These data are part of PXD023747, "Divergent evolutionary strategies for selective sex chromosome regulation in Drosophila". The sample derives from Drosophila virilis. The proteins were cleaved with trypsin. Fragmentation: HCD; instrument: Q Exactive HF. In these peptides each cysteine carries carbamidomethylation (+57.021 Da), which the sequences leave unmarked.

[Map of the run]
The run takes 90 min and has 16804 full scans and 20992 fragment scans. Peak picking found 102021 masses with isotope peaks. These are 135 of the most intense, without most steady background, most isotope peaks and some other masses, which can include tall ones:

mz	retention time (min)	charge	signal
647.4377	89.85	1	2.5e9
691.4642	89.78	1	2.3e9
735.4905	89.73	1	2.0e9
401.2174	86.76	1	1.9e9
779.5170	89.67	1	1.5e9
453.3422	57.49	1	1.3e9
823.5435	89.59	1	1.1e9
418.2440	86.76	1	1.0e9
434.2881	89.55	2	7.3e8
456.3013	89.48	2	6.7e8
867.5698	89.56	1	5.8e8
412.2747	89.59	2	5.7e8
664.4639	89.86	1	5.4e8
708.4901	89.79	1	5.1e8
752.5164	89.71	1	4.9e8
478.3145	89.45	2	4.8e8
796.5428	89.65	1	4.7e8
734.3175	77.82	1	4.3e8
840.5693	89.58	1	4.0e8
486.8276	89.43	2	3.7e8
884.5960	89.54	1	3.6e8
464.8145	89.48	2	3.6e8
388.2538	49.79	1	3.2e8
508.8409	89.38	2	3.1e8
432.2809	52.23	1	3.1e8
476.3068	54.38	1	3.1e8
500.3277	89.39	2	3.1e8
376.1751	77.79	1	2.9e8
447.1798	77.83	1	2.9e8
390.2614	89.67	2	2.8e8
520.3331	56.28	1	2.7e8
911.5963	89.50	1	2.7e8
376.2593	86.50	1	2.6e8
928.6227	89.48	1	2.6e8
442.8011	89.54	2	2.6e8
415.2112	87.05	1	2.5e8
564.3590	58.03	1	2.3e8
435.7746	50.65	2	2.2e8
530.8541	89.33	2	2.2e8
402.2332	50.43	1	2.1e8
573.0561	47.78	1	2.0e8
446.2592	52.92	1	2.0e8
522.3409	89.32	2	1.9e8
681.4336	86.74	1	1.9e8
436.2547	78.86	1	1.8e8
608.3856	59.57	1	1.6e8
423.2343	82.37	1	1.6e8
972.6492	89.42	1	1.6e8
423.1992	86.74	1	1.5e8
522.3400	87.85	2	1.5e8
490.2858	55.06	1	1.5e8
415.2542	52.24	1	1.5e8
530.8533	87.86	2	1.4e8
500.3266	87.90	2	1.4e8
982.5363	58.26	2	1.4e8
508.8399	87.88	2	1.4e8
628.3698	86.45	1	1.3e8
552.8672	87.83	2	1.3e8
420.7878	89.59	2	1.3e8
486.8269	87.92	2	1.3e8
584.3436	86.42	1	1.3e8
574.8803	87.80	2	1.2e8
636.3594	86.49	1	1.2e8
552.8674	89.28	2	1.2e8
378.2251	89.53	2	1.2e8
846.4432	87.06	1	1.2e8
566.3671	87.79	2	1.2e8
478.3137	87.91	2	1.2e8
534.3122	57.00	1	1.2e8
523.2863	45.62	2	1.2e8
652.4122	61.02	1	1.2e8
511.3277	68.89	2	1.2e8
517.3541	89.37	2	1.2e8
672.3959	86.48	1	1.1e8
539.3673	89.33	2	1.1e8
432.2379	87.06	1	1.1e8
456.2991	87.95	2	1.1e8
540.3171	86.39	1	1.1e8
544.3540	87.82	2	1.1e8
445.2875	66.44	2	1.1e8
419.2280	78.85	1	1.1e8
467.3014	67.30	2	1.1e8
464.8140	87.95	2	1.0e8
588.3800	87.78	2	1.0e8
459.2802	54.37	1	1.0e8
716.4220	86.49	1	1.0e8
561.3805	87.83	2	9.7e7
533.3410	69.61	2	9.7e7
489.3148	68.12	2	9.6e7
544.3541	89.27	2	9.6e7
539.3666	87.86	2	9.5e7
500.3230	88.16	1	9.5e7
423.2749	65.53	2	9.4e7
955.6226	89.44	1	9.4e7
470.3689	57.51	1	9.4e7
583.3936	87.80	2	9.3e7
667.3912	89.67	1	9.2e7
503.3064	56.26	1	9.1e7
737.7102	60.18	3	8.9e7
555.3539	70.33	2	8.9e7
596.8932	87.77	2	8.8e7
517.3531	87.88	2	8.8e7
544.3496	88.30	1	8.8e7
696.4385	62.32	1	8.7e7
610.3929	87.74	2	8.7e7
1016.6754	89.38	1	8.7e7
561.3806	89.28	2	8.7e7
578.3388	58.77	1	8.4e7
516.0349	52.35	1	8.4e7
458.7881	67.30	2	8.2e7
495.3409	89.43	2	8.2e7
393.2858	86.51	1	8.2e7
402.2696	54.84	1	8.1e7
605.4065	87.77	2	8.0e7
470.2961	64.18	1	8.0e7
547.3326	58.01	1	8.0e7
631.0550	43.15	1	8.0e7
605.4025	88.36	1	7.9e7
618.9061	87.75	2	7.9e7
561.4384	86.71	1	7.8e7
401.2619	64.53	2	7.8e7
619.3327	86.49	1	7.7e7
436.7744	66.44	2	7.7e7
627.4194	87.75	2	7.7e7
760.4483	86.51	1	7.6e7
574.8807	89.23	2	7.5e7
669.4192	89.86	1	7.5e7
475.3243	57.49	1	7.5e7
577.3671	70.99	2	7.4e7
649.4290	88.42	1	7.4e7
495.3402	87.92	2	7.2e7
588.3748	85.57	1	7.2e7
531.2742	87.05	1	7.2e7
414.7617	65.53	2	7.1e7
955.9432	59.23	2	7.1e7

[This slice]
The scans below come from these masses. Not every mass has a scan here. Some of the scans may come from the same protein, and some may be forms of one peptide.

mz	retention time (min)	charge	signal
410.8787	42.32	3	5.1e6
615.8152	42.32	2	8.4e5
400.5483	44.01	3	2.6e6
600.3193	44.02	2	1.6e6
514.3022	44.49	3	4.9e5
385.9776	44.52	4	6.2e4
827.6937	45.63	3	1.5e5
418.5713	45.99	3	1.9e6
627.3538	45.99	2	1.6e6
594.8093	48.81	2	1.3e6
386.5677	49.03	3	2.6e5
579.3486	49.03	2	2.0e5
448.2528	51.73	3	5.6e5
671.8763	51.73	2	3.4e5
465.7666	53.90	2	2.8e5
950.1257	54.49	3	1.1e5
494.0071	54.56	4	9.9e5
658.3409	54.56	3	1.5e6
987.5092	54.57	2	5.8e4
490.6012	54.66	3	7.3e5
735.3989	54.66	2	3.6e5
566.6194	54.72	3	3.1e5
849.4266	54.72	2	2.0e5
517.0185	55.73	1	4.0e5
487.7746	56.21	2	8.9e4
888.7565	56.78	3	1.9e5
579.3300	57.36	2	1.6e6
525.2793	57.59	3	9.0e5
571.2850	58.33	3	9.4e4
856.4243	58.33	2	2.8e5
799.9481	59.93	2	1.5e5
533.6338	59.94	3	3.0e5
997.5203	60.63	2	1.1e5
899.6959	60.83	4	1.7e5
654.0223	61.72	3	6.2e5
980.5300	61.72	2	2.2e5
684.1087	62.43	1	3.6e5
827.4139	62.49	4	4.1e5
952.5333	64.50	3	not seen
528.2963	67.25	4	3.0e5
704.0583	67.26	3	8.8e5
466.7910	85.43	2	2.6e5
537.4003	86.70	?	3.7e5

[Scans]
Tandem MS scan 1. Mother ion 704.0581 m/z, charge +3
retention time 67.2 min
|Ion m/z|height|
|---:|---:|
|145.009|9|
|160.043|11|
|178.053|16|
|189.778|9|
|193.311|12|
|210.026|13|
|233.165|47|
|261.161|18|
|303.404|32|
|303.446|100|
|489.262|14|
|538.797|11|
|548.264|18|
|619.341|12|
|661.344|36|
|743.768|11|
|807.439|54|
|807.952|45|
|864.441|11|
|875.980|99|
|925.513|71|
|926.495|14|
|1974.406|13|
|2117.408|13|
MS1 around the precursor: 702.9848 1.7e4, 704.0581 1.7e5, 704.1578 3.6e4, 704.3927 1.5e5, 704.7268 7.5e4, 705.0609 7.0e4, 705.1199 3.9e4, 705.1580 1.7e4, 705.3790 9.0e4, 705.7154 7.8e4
Marked peaks: 548.26 -> y4 | 661.34 -> y5 +L | 875.98 -> y14^2+ | 925.51 -> y15^2+ +V | 261.16 -> b2 +FL | 619.34 -> b10^2+ | 233.17 -> a2
Proposed sequence: FLVHNVRELEVLLMQNR, probability 0.90
Source protein: 60S ribosomal protein L32 (Dvir\RpL32, B4M6I0)

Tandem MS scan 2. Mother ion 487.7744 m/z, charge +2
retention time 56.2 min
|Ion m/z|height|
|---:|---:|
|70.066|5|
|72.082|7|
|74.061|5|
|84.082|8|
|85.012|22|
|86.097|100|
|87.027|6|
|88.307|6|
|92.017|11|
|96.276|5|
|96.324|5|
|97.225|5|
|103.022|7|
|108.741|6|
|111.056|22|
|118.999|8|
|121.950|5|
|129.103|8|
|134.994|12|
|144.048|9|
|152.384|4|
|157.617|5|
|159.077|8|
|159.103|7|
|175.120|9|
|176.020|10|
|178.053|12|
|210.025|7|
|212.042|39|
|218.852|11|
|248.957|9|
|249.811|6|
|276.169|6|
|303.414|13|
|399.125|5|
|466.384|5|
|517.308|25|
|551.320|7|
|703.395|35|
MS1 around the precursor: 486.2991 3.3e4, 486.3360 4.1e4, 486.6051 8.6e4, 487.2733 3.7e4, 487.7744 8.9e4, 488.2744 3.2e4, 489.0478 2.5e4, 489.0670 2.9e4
Marked peaks: 175.12 -> y1 +R | 276.17 -> y2 +T | 517.31 -> y4 +QI | 703.40 -> y5 +W | 159.08 -> b2 +TG | 74.06 -> a1 | 86.10 -> Imm-L/I
Proposed sequence: TGIWQITR, probability 0.80; none of these, probability 0.20
Source protein: Ubiquitin carboxyl-terminal hydrolase 36 (Usp36, B4LG38), if the peptide is right

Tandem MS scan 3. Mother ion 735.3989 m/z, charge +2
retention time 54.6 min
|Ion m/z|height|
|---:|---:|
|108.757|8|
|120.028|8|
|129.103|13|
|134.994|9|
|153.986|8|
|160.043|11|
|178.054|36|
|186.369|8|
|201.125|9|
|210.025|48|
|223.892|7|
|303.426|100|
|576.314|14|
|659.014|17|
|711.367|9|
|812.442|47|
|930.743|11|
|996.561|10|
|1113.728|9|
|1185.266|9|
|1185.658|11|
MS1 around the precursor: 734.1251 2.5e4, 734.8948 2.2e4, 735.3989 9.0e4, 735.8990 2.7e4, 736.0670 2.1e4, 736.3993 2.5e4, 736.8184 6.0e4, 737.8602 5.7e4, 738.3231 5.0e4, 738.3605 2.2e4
Marked peaks: 576.31 -> y5 | 812.44 -> y7 +HV | 996.56 -> y9 +AL | 201.13 -> b2 +LS
Proposed sequence: LSLCALHVTQTAR, probability 0.90
Source protein: Large ribosomal subunit protein eL18 (Dvir\GJ13360, B4LI71)

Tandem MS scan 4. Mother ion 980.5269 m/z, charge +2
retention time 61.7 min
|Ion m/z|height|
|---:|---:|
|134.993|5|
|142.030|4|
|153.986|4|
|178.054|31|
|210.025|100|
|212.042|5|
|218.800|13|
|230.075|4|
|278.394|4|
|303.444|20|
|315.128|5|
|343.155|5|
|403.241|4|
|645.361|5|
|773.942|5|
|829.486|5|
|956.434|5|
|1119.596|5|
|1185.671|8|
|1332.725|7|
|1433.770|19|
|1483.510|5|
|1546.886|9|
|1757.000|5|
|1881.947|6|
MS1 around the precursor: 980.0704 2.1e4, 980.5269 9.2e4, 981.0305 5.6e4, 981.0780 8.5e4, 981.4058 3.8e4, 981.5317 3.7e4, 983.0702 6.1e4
Marked peaks: 645.36 -> y6 | 829.49 -> y8 +AL | 1185.67 -> y11 +DQL | 1332.73 -> y12 +F | 1433.77 -> y13 +T | 1546.89 -> y14 +L | 773.94 -> y14^2+ | 315.13 -> b4
Proposed sequence: AGGEVLTFDQLALRSPTGK, probability 0.90
Source protein: Large ribosomal subunit protein eL18 (Dvir\GJ13360, B4LI71)

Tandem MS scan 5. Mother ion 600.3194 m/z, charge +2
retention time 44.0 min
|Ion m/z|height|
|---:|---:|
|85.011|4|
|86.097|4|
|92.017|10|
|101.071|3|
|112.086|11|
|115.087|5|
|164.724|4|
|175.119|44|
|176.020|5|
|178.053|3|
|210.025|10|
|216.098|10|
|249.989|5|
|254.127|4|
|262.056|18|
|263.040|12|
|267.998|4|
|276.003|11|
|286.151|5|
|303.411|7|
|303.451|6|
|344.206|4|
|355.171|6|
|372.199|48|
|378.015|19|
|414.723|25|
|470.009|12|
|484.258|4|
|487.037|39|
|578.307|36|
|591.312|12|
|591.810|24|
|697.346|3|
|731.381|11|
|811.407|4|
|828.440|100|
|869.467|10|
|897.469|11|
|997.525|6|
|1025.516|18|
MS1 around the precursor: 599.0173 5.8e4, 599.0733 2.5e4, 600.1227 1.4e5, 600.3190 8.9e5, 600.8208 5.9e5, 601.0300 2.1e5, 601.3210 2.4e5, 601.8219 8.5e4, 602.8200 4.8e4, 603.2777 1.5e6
Marked peaks: 175.12 -> y1 +R | 731.38 -> y6 | 828.44 -> y7 +P | 414.72 -> y7^2+ | 216.10 -> b2 +TN | 372.20 -> b3 +R | 697.35 -> b6 +PPM | 897.47 -> b8 +SL | 1025.52 -> b9 +Q | 286.15 -> y2-17 | 811.41 -> y7-17 | 484.26 -> y8-17^2+ | 355.17 -> b3-17 | 344.21 -> a3 | 869.47 -> a8 | 997.53 -> a9 | 591.31 -> precursor-18^2+ | 591.81 -> precursor-17^2+ | 86.10 -> Imm-L/I | 101.07 -> Imm-Q | 112.09 -> Imm-R-17
Proposed sequence: TNRPPMSLQR, probability 0.99
Source protein: Large ribosomal subunit protein eL18 (Dvir\GJ13360, B4LI71)

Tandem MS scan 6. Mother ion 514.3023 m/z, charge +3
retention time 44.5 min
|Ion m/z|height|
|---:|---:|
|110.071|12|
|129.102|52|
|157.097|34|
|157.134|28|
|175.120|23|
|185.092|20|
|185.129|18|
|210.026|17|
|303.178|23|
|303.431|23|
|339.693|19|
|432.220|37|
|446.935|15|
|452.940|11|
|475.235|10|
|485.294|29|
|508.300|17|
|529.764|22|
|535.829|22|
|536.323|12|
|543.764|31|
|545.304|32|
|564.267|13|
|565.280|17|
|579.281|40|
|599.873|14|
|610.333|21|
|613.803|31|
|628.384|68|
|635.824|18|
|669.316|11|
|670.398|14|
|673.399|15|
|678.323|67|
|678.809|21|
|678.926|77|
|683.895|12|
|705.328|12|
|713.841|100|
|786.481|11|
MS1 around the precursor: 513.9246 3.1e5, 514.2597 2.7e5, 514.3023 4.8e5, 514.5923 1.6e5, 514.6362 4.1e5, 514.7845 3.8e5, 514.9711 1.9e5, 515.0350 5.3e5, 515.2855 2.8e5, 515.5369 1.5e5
Marked peaks: 175.12 -> y1 +R | 535.83 -> y9^2+ | 599.87 -> y10^2+ +K | 628.38 -> y11^2+ +G | 452.94 -> y12^3+ +T | 485.29 -> y13^3+ +P | 185.09 -> b2 +SP | 683.90 -> b13^2+ | 670.40 -> y12-17^2+ | 669.32 -> b7-17 | 157.10 -> a2 | 508.30 -> precursor-18^3+
Proposed sequence: SPTGKNTLLLQGRR, probability 0.90
Source protein: Large ribosomal subunit protein eL18 (Dvir\GJ13360, B4LI71)
Another precursor seems to contribute: GLRNQHENHAILKIEGAR (4+, m/z 514.78): 303.18 -> y3 | 432.22 -> y4 | 545.30 -> y5 | 673.40 -> y6 | 786.48 -> y7

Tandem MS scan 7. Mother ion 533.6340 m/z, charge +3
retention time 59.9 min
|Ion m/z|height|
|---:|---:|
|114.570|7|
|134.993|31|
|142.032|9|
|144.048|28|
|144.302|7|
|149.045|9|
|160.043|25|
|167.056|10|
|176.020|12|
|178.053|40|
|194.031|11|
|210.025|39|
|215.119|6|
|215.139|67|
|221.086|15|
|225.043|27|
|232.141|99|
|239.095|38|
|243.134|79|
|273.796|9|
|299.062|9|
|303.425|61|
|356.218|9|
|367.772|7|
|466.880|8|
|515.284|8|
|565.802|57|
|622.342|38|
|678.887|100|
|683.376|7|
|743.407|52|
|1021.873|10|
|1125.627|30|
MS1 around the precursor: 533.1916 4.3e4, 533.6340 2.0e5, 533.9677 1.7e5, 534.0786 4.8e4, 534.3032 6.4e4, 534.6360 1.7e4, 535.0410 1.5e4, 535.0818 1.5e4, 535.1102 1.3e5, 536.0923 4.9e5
Marked peaks: 232.14 -> y2 +GR | 565.80 -> y10^2+ | 622.34 -> y11^2+ +L | 678.89 -> y12^2+ +L | 743.41 -> y13^2+ +E | 243.13 -> b2 +IE | 356.22 -> b3 +L | 215.14 -> a2
Proposed sequence: IELLSEQGLRLDGR, probability 0.90
Source protein: Uncharacterized protein (Dvir\GJ18275, B4M9A1)

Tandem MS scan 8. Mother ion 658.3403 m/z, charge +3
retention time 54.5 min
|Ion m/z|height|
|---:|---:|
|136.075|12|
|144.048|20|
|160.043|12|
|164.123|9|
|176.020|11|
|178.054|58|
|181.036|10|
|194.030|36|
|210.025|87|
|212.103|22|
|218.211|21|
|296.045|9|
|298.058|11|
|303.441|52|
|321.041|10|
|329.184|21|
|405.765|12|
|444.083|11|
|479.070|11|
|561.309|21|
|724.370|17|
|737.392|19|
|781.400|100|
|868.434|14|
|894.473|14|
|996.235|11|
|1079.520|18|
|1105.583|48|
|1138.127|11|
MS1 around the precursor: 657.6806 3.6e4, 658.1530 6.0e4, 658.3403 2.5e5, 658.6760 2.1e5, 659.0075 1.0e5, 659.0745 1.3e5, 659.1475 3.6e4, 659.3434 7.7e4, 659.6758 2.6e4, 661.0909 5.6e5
Marked peaks: 561.31 -> y5 | 724.37 -> y6 +Y | 781.40 -> y7 +G | 894.47 -> y8 +I | 1105.58 -> y10 +PN | 737.39 -> b6 | 868.43 -> b7 +M | 1079.52 -> b9 +PN | 136.08 -> Imm-Y
Proposed sequence: FKGQYLMPNIGYGSNKR, probability 0.90
Source protein: 60S ribosomal protein L32 (Dvir\RpL32, B4M6I0)

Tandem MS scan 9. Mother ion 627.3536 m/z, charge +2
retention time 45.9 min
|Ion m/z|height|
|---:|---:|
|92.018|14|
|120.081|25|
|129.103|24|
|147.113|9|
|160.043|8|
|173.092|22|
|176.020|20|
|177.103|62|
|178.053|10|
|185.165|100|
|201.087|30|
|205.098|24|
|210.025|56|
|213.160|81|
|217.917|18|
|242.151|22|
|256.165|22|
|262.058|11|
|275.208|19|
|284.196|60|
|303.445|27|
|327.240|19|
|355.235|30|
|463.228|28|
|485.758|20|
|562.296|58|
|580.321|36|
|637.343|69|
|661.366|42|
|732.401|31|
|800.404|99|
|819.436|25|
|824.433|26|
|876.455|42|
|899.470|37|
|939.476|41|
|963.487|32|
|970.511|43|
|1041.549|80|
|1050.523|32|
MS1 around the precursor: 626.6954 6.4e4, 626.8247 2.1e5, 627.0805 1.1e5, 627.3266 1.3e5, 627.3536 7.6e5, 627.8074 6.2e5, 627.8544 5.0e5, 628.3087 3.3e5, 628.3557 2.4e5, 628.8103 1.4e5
Marked peaks: 147.11 -> y1 +K | 580.32 -> y5 | 637.34 -> y6 +G | 800.40 -> y7 +Y | 899.47 -> y8 +V | 970.51 -> y9 +A | 485.76 -> y9^2+ | 1041.55 -> y10 +A | 213.16 -> b2 +VL | 284.20 -> b3 +A | 355.24 -> b4 +A | 129.10 -> y1-18 | 185.17 -> a2 | 327.24 -> a4 | 242.15 -> internal AAV | 256.17 -> internal LAA
Proposed sequence: VLAAVYGPHQAK, probability 0.99
Source protein: Uncharacterized protein (Dvir\GJ18275, B4M9A1)

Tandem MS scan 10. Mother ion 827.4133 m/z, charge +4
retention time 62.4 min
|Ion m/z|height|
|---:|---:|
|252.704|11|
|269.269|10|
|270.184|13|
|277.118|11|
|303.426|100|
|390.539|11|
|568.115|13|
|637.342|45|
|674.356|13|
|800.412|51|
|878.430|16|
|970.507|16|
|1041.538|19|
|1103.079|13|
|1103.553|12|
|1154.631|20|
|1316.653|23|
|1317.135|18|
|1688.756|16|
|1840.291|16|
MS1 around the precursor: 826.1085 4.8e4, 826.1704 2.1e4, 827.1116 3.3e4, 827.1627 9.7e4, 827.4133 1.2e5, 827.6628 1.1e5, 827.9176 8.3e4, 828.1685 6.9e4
Marked peaks: 637.34 -> y6 | 800.41 -> y7 +Y | 970.51 -> y9 +AV | 1041.54 -> y10 +A | 1154.63 -> y11 +L | 1103.08 -> y20^2+ | 1316.65 -> y25^2+ | 270.18 -> b3 +LGV | 674.36 -> b6 +FEQ | 277.12 -> internal FE
Proposed sequence: LGVFEQPDGSAYMEQGNTKVLAAVYGPHQAK with an M+1 precursor, probability 0.85; none of these, probability 0.15
Source protein: Uncharacterized protein (Dvir\GJ18275, B4M9A1)

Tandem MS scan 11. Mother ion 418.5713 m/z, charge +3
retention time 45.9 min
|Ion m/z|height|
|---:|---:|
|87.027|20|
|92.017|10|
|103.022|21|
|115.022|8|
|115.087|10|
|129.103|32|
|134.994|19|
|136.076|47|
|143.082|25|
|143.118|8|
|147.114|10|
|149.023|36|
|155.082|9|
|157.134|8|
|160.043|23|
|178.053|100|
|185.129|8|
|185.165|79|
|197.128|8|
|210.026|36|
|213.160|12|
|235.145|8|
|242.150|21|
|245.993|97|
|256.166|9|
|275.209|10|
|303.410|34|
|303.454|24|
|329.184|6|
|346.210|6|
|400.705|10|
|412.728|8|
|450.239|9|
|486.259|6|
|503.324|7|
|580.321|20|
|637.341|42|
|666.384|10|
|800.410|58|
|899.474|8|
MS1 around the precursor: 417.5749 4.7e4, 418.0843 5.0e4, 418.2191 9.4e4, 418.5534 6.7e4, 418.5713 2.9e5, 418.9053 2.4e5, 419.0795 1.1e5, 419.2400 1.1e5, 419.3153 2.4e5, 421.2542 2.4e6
Same neutral mass as scan 9, in a different charge state and at about the same time. Recurring here: that scan's b2, y1, y5, y6, y7 and y8.
Marked peaks: 147.11 -> y1 +K | 346.21 -> y3 +QA | 580.32 -> y5 +PH | 637.34 -> y6 +G | 800.41 -> y7 +Y | 400.71 -> y7^2+ | 899.47 -> y8 +V | 450.24 -> y8^2+ | 213.16 -> b2 +VL | 129.10 -> y1-18 | 329.18 -> y3-17 | 185.17 -> a2 | 242.15 -> internal AAV | 256.17 -> internal LAA | 136.08 -> Imm-Y
Proposed sequence: VLAAVYGPHQAK, probability 0.99
Source protein: Uncharacterized protein (Dvir\GJ18275, B4M9A1)

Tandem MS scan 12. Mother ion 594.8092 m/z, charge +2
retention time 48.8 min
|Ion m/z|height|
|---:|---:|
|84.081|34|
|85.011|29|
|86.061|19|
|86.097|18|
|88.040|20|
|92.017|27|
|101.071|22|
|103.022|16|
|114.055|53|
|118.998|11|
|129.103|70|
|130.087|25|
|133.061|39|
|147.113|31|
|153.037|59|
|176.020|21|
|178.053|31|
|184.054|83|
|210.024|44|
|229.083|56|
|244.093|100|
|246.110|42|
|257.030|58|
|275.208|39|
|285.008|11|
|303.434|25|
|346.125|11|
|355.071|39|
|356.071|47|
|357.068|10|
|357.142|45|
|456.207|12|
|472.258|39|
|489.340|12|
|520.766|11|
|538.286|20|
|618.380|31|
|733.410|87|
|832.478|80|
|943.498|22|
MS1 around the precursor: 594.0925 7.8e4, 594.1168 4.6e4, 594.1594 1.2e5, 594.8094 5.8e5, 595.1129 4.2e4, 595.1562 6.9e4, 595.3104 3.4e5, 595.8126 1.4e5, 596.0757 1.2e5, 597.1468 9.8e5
Marked peaks: 147.11 -> y1 +K | 275.21 -> y2 +K | 489.34 -> y4 +TL | 618.38 -> y5 +E | 733.41 -> y6 +D | 832.48 -> y7 +V | 538.29 -> y9^2+ +DQ | 114.06 -> b1 +[+42.0106]-A | 229.08 -> b2 +D | 357.14 -> b3 +Q | 456.21 -> b4 +V | 129.10 -> y1-18 | 130.09 -> y1-17 | 472.26 -> y8-17^2+ | 86.06 -> a1 | 244.09 -> internal DQ | 346.13 -> internal DET | 84.08 -> Imm-K-17 | 86.10 -> Imm-L/I | 88.04 -> Imm-D | 101.07 -> Imm-Q
Proposed sequence: [+42.0106]-ADQVDETLKK, probability 0.99
Source protein: 40S ribosomal protein S15 (Dvir\GJ19970, B4LMF4)

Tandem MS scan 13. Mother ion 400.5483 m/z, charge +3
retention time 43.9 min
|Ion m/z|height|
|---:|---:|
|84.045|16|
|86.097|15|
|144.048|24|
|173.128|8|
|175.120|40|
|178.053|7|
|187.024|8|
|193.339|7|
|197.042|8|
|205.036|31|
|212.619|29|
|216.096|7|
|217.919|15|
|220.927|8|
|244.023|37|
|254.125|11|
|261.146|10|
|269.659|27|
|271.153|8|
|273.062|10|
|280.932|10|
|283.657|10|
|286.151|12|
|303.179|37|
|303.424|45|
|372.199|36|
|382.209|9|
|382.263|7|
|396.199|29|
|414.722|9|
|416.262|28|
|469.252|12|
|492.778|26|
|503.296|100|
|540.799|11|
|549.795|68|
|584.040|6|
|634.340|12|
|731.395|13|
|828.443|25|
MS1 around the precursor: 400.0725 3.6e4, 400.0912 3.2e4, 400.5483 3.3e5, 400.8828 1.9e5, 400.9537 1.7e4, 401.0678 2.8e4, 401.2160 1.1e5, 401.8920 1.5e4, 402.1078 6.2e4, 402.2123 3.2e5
The same neutral mass as scan 5, at another charge and at about the same time. Shared peaks include that scan's b2, b3, y1, y6, y7 and y7^2+.
Marked peaks: 175.12 -> y1 +R | 303.18 -> y2 +Q | 416.26 -> y3 +L | 503.30 -> y4 +S | 634.34 -> y5 +M | 731.40 -> y6 +P | 828.44 -> y7 +P | 414.72 -> y7^2+ | 492.78 -> y8^2+ +R | 549.80 -> y9^2+ +N | 216.10 -> b2 +TN | 372.20 -> b3 +R | 469.25 -> b4 +P | 283.66 -> b5^2+ +P | 286.15 -> y2-17 | 540.80 -> y9-18^2+ | 271.15 -> internal NR | 84.05 -> Imm-Q-17 | 86.10 -> Imm-L/I
Proposed sequence: TNRPPMSLQR, probability 0.99
Source protein: Large ribosomal subunit protein eL18 (Dvir\GJ13360, B4LI71)

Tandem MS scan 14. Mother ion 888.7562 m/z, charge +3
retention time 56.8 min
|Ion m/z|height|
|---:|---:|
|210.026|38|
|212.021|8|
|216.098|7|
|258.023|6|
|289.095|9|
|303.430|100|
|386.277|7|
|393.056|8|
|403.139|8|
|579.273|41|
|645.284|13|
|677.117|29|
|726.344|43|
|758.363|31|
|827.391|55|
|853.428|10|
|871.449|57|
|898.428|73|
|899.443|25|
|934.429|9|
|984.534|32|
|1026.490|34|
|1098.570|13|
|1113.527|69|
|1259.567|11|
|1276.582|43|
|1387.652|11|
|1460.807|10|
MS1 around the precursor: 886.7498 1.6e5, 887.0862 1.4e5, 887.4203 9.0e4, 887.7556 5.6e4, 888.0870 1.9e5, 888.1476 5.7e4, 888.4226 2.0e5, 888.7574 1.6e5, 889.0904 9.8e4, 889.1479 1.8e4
Marked peaks: 579.27 -> y5 | 726.34 -> y6 +F | 827.39 -> y7 +T | 898.43 -> y8 +A | 1026.49 -> y9 +Q | 1113.53 -> y10 +S | 1276.58 -> y11 +Y | 645.28 -> b6 | 758.36 -> b7 +L | 871.45 -> b8 +I | 984.53 -> b9 +I | 1098.57 -> b10 +N | 1259.57 -> y11-17 | 853.43 -> b8-18 | 216.10 -> internal SQ | 289.10 -> internal CQ | 403.14 -> internal NCQ
Proposed sequence: KTEGNDLIINCQYSQATFSTSER with an M+2 precursor, probability 0.98
Source protein: Uncharacterized protein (Dvir\GJ18275, B4M9A1)

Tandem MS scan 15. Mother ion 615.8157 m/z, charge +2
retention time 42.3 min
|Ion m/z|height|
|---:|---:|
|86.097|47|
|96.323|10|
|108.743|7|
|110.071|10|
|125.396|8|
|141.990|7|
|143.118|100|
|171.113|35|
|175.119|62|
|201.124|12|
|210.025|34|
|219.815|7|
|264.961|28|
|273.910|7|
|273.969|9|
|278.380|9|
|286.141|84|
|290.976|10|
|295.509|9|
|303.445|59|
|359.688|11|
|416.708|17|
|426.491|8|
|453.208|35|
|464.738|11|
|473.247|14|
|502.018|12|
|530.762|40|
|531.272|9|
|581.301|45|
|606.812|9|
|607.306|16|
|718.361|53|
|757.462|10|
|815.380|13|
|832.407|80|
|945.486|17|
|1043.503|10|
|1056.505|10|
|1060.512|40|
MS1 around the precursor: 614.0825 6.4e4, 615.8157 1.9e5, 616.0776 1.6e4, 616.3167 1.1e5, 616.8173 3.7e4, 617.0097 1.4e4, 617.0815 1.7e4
Marked peaks: 175.12 -> y1 +R | 453.21 -> y3 +YD | 581.30 -> y4 +K | 718.36 -> y5 +H | 359.69 -> y5^2+ | 832.41 -> y6 +N | 416.71 -> y6^2+ | 945.49 -> y7 +I | 473.25 -> y7^2+ | 1060.51 -> y8 +D | 530.76 -> y8^2+ | 171.11 -> b2 +GI | 286.14 -> b3 +D | 1056.51 -> b9 | 815.38 -> y6-17 | 464.74 -> y7-17^2+ | 1043.50 -> y8-17 | 143.12 -> a2 | 606.81 -> precursor-18^2+ | 607.31 -> precursor-17^2+ | 86.10 -> Imm-L/I | 110.07 -> Imm-H
Proposed sequence: GIDINHKYDR, probability 0.99
Source protein: Large ribosomal subunit protein eL18 (Dvir\GJ13360, B4LI71)

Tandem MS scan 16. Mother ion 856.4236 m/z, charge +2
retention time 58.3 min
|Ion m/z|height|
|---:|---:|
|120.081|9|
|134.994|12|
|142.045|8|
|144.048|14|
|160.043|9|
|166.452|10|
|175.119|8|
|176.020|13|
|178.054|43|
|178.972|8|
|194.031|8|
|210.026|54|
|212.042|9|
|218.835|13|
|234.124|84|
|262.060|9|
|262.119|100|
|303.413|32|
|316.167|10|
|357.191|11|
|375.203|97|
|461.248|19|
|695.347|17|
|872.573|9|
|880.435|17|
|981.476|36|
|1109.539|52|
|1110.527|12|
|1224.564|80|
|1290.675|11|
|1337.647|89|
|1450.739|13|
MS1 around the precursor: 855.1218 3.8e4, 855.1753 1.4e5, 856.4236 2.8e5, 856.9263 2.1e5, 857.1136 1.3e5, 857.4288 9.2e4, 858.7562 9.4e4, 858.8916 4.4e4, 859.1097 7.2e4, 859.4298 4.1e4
Marked peaks: 175.12 -> y1 +R | 461.25 -> y4 +SAQ | 695.35 -> y6 +YA | 880.44 -> y8 +NA | 981.48 -> y9 +T | 1109.54 -> y10 +Q | 1224.56 -> y11 +D | 1337.65 -> y12 +L | 1450.74 -> y13 +I | 262.12 -> b2 +NF | 375.20 -> b3 +I | 357.19 -> b3-18 | 234.12 -> a2 | 120.08 -> Imm-F
Proposed sequence: NFILDQTNAYASAQR, probability 0.99
Source protein: SAP domain-containing protein (Dvir\GJ21813, B4LMU6)

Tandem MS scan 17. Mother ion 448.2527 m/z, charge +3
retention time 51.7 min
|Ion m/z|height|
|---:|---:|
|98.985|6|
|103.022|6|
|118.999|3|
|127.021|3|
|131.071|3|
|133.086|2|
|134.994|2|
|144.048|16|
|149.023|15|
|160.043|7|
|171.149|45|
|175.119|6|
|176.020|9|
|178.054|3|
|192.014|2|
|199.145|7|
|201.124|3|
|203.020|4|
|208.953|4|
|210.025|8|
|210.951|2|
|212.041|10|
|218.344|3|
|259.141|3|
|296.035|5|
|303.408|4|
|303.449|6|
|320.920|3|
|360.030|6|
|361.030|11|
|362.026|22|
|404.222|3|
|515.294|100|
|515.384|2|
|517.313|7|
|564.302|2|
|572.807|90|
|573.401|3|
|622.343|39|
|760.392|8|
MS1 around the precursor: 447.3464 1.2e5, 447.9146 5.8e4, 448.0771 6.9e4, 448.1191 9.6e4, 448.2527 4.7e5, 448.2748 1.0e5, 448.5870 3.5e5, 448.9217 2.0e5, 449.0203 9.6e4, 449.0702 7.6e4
Marked peaks: 175.12 -> y1 +R | 404.22 -> y3 +QT | 517.31 -> y4 +L | 760.39 -> y6 +NE | 515.29 -> y8^2+ +LR | 572.81 -> y9^2+ +D | 622.34 -> y10^2+ +V | 199.15 -> b2 +VV | 259.14 -> y2-17 | 171.15 -> a2
Proposed sequence: VVDLRNELQTR, probability 0.99
Source protein: SAP domain-containing protein (Dvir\GJ21813, B4LMU6)

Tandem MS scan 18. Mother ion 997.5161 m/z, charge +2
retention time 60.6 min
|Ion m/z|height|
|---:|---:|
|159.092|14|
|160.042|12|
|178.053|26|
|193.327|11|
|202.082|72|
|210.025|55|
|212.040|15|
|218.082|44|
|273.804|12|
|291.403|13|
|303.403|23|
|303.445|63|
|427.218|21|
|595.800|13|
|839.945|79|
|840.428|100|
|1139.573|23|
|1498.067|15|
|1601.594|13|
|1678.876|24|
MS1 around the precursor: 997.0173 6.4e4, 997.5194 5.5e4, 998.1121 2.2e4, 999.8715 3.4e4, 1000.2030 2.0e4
Marked peaks: 1139.57 -> y11 | 1678.88 -> y16 | 839.95 -> y16^2+ | 202.08 -> b2 +SN | 427.22 -> internal PLTD
Proposed sequence: SNIPLTDISHIEEVSGGPK with an M+1 precursor, probability 0.60; none of these, probability 0.40
Source protein: Uncharacterized protein (Dvir\GJ18275, B4M9A1), if the peptide is right

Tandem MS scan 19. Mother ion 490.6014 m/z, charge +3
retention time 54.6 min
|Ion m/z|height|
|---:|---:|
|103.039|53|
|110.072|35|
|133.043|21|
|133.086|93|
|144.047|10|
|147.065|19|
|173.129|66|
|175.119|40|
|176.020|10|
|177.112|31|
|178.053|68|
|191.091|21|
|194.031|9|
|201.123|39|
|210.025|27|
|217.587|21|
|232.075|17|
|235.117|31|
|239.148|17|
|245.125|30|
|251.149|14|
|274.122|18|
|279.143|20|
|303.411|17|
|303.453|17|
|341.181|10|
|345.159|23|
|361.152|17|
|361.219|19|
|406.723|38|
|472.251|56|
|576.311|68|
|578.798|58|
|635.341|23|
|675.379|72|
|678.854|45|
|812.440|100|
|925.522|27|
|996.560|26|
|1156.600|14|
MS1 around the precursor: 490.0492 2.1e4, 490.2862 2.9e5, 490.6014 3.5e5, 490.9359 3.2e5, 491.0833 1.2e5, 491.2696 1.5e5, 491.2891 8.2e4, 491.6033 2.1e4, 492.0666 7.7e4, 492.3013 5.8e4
Same neutral mass as scan 3, in a different charge state and at about the same time. The peaks in common include scan 3's b2, y5, y7 and y9.
Marked peaks: 175.12 -> y1 +R | 576.31 -> y5 | 675.38 -> y6 +V | 812.44 -> y7 +H | 406.72 -> y7^2+ | 925.52 -> y8 +L | 996.56 -> y9 +A | 1156.60 -> y10 +C | 578.80 -> y10^2+ | 635.34 -> y11^2+ +L | 678.85 -> y12^2+ +S | 201.12 -> b2 +LS | 173.13 -> a2 | 232.08 -> internal CA | 251.15 -> internal LH | 274.12 -> internal LC | 345.16 -> internal LCA | 361.15 -> internal SLC | 110.07 -> Imm-H | 133.04 -> Imm-C(cam)
Proposed sequence: LSLCALHVTQTAR, probability 0.99
Source protein: Large ribosomal subunit protein eL18 (Dvir\GJ13360, B4LI71)

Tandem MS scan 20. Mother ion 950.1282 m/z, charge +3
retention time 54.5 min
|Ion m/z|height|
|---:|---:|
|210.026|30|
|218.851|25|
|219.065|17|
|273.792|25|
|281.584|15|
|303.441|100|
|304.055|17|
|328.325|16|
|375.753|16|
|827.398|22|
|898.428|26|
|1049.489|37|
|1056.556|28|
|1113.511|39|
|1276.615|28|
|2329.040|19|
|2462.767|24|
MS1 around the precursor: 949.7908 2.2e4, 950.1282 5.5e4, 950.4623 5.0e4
Marked peaks: 827.40 -> y7 | 898.43 -> y8 +A | 1113.51 -> y10 +SQ | 1056.56 -> b10
Proposed sequence: GKKTEGNDLIINCQYSQATFSTSER with an M+1 precursor, probability 0.60; none of these, probability 0.40
Source protein: Uncharacterized protein (Dvir\GJ18275, B4M9A1), if the peptide is right

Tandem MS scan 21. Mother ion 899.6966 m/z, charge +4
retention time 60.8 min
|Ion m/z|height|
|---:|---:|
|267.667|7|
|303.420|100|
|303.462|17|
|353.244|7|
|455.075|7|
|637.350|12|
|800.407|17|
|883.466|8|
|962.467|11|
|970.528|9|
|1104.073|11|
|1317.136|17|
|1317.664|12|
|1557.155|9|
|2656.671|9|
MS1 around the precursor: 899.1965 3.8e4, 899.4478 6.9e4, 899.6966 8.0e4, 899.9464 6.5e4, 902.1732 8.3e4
Marked peaks: 637.35 -> y6 | 800.41 -> y7 +Y | 970.53 -> y9 +AV | 962.47 -> b8
Proposed sequence: CKLGVFEQPDGSAYMEQGNTKVLAAVYGPHQAK with an M+2 precursor, probability 0.50; CKLGVFEQPDGSAYMEQGN[+0.9840]TKVLAAVYGPHQAK with an M+1 precursor, probability 0.10; none of these, probability 0.40
Deamidation and a 13C precursor both add about 1 Da.
Source protein: Uncharacterized protein (Dvir\GJ18275, B4M9A1), if the peptide is right

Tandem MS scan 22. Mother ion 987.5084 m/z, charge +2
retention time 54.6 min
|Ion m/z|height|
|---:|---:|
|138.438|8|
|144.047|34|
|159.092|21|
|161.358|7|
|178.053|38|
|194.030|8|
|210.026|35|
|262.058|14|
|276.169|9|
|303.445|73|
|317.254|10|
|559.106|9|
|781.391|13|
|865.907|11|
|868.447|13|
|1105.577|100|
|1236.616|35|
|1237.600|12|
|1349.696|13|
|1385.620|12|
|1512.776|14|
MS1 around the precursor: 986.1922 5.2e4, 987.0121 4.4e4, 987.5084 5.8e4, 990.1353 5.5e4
Marked peaks: 781.39 -> y7 | 1105.58 -> y10 +PNI | 1236.62 -> y11 +M | 1349.70 -> y12 +L | 1512.78 -> y13 +Y | 276.17 -> b2 +FK | 868.45 -> b7
Proposed sequence: FKGQYLMPNIGYGSNKR with an M+1 precursor, probability 0.90
Source protein: 60S ribosomal protein L32 (Dvir\RpL32, B4M6I0)

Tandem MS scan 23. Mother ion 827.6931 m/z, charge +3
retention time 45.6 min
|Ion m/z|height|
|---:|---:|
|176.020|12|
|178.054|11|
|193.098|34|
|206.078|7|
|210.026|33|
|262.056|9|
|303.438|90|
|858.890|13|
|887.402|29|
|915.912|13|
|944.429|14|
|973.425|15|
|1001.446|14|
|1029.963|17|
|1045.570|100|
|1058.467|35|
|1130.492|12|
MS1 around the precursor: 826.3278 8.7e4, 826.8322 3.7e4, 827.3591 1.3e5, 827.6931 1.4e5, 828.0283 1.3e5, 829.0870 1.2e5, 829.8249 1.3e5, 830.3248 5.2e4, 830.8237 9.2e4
Marked peaks: 858.89 -> y16^2+ | 887.40 -> y17^2+ +G | 915.91 -> y18^2+ +G | 944.43 -> y19^2+ +G | 1001.45 -> y21^2+ +GG | 1029.96 -> y22^2+ +G | 1058.47 -> y23^2+ +G | 1130.49 -> y25^2+ +GS | 193.10 -> a2
Proposed sequence: GYGSGGGGGGGGGGGGGQQNWMQNNRR with an M+1 precursor, probability 0.90
Source protein: SAP domain-containing protein (Dvir\GJ21813, B4LMU6)

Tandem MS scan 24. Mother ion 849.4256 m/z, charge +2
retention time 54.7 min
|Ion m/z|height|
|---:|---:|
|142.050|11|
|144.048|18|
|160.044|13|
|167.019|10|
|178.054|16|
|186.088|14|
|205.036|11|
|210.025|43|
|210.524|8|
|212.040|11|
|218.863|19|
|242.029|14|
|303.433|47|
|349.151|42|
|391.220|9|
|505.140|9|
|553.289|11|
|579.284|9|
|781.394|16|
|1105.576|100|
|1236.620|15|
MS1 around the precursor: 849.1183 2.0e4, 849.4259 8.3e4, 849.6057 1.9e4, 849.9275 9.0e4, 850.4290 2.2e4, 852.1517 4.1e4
Marked peaks: 781.39 -> y7 | 1105.58 -> y10 +PNI | 553.29 -> y10^2+ | 1236.62 -> y11 +M | 186.09 -> b2 +GQ | 349.15 -> b3 +Y
Proposed sequence: GQYLMPNIGYGSNKR, probability 0.90
Source protein: 60S ribosomal protein L32 (Dvir\RpL32, B4M6I0)

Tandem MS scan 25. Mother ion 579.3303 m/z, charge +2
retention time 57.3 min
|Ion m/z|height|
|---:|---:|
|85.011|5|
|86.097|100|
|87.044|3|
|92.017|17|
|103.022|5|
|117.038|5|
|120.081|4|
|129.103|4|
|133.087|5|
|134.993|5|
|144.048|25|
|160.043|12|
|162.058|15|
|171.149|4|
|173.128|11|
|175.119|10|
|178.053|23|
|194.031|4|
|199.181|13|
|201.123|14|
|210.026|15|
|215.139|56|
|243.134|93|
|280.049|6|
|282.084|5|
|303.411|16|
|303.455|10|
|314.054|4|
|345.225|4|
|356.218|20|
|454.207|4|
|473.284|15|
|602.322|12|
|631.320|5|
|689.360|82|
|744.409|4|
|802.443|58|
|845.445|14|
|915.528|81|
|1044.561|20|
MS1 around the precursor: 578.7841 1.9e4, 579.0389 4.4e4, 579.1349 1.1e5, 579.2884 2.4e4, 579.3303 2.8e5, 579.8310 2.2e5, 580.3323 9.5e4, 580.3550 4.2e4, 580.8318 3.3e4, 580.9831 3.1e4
Marked peaks: 175.12 -> y1 +R | 345.23 -> y3 +GL | 473.28 -> y4 +Q | 602.32 -> y5 +E | 689.36 -> y6 +S | 802.44 -> y7 +L | 915.53 -> y8 +L | 1044.56 -> y9 +E | 243.13 -> b2 +IE | 356.22 -> b3 +L | 215.14 -> a2 | 173.13 -> internal LS-28 | 201.12 -> internal LS | 86.10 -> Imm-L/I
Proposed sequence: IELLSEQGLR, probability 0.99
Source protein: Uncharacterized protein (Dvir\GJ18275, B4M9A1)

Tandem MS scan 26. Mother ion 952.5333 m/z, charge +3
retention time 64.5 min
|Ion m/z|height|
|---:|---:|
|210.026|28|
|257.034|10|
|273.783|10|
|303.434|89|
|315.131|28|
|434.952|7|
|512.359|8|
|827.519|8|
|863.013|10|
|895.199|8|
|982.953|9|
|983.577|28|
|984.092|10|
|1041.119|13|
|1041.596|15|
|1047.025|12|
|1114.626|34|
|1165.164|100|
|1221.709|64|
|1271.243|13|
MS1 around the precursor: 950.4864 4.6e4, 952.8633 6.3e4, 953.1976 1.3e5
Marked peaks: 863.01 -> y16^2+ | 983.58 -> y18^2+ +QL | 1114.63 -> y20^2+ +FD | 1165.16 -> y21^2+ +T | 1221.71 -> y22^2+ +L | 1271.24 -> y23^2+ +V | 315.13 -> b4
Proposed sequence: AGGEVLTFDQLALRSPTGKNTLLLQGR, probability 0.60; none of these, probability 0.40
Source protein: Large ribosomal subunit protein eL18 (Dvir\GJ13360, B4LI71), if the peptide is right

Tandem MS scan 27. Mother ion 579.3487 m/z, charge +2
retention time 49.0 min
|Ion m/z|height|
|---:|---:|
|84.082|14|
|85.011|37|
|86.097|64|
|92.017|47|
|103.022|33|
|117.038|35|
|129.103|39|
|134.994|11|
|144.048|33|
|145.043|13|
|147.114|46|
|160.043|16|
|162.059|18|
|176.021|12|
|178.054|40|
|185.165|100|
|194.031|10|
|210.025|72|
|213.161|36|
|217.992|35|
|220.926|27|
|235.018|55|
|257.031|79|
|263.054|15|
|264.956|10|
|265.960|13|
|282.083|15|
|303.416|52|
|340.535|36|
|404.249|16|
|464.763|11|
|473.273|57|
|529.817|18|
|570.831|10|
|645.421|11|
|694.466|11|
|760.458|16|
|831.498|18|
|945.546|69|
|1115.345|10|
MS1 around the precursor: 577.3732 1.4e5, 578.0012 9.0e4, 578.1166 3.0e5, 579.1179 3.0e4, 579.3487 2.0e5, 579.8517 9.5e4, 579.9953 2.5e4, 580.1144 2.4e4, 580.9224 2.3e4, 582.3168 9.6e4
Marked peaks: 147.11 -> y1 +K | 404.25 -> y4 +SGI | 760.46 -> y7 +DKL | 831.50 -> y8 +A | 945.55 -> y9 +N | 473.27 -> y9^2+ | 529.82 -> y10^2+ +L | 213.16 -> b2 +VL | 129.10 -> y1-18 | 464.76 -> y9-17^2+ | 185.17 -> a2 | 570.83 -> precursor-17^2+ | 84.08 -> Imm-K-17 | 86.10 -> Imm-L/I
Proposed sequence: VLNADKLSGIK, probability 0.99
Source protein: Uncharacterized protein (Dvir\GJ24373, B4LXE8)

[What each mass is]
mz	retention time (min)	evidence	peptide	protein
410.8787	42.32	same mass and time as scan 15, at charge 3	GIDINHKYDR	Large ribosomal subunit protein eL18 (B4LI71)
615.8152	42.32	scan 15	GIDINHKYDR	Large ribosomal subunit protein eL18 (B4LI71)
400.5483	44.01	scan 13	TNRPPMSLQR	Large ribosomal subunit protein eL18 (B4LI71)
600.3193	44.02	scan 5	TNRPPMSLQR	Large ribosomal subunit protein eL18 (B4LI71)
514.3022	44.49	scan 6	SPTGKNTLLLQGRR	Large ribosomal subunit protein eL18 (B4LI71)
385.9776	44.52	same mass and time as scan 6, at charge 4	SPTGKNTLLLQGRR	Large ribosomal subunit protein eL18 (B4LI71)
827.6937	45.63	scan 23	GYGSGGGGGGGGGGGGGQQNWMQNNRR with an M+1 precursor	SAP domain-containing protein (B4LMU6)
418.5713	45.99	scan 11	VLAAVYGPHQAK	Uncharacterized protein (B4M9A1)
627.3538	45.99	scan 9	VLAAVYGPHQAK	Uncharacterized protein (B4M9A1)
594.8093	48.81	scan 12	[+42.0106]-ADQVDETLKK	40S ribosomal protein S15 (B4LMF4)
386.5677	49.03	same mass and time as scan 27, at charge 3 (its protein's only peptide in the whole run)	VLNADKLSGIK	Uncharacterized protein (B4LXE8) (rests on one peptide)
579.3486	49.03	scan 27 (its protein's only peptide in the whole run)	VLNADKLSGIK	Uncharacterized protein (B4LXE8) (rests on one peptide)
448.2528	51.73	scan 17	VVDLRNELQTR	SAP domain-containing protein (B4LMU6)
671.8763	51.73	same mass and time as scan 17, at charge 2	VVDLRNELQTR	SAP domain-containing protein (B4LMU6)
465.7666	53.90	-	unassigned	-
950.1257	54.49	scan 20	GKKTEGNDLIINCQYSQATFSTSER with an M+1 precursor (uncertain)	Uncharacterized protein (B4M9A1), if the peptide is right
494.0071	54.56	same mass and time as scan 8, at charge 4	FKGQYLMPNIGYGSNKR	Dvir\RpL32
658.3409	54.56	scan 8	FKGQYLMPNIGYGSNKR	Dvir\RpL32
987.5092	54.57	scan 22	FKGQYLMPNIGYGSNKR with an M+1 precursor	Dvir\RpL32
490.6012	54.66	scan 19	LSLCALHVTQTAR	Large ribosomal subunit protein eL18 (B4LI71)
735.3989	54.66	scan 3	LSLCALHVTQTAR	Large ribosomal subunit protein eL18 (B4LI71)
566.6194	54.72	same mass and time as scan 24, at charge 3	GQYLMPNIGYGSNKR	Dvir\RpL32
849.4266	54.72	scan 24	GQYLMPNIGYGSNKR	Dvir\RpL32
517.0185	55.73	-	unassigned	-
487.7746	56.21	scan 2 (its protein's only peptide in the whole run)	TGIWQITR (uncertain)	Usp36, if the peptide is right (rests on one peptide)
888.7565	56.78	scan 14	KTEGNDLIINCQYSQATFSTSER with an M+2 precursor	Uncharacterized protein (B4M9A1)
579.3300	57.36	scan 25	IELLSEQGLR	Uncharacterized protein (B4M9A1)
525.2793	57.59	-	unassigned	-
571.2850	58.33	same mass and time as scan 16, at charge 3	NFILDQTNAYASAQR	SAP domain-containing protein (B4LMU6)
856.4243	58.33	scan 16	NFILDQTNAYASAQR	SAP domain-containing protein (B4LMU6)
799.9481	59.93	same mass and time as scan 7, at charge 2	IELLSEQGLRLDGR	Uncharacterized protein (B4M9A1)
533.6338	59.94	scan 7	IELLSEQGLRLDGR	Uncharacterized protein (B4M9A1)
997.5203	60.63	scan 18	SNIPLTDISHIEEVSGGPK with an M+1 precursor (uncertain)	Uncharacterized protein (B4M9A1), if the peptide is right
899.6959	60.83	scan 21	CKLGVFEQPDGSAYMEQGNTKVLAAVYGPHQAK with an M+2 precursor (only a guess)	Uncharacterized protein (B4M9A1), if the peptide is right
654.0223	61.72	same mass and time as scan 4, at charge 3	AGGEVLTFDQLALRSPTGK	Large ribosomal subunit protein eL18 (B4LI71)
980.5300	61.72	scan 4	AGGEVLTFDQLALRSPTGK	Large ribosomal subunit protein eL18 (B4LI71)
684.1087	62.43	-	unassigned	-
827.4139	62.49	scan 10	LGVFEQPDGSAYMEQGNTKVLAAVYGPHQAK with an M+1 precursor	Uncharacterized protein (B4M9A1)
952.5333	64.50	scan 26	AGGEVLTFDQLALRSPTGKNTLLLQGR (uncertain)	Large ribosomal subunit protein eL18 (B4LI71), if the peptide is right
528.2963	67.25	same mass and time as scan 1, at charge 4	FLVHNVRELEVLLMQNR	Dvir\RpL32
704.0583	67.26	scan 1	FLVHNVRELEVLLMQNR	Dvir\RpL32
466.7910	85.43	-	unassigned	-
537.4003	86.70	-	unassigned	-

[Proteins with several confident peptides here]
- Scans 1, 8, 22 and 24: 3 peptides of 60S ribosomal protein L32 (Dvir\RpL32, B4M6I0). These scans cover residues 48-64 and 76-92 of its 134 residues.
- Scans 3, 4, 5, 6, 13, 15 and 19: 5 peptides of Large ribosomal subunit protein eL18 (Dvir\GJ13360, B4LI71). These scans cover residues 2-11, 56-65, 98-110 and 116-143 of its 188 residues. Scan 26 may belong here too.
- Scans 7, 9, 10, 11, 14 and 25: 5 peptides of Uncharacterized protein (Dvir\GJ18275, B4M9A1). These scans cover residues 5-18, 30-60 and 63-85 of its 249 residues. Scans 18, 20 and 21 may belong here too.
- Scans 16, 17 and 23: 3 peptides of SAP domain-containing protein (Dvir\GJ21813, B4LMU6). These scans cover residues 11-21, 787-801 and 1009-1035 of its 1298 residues.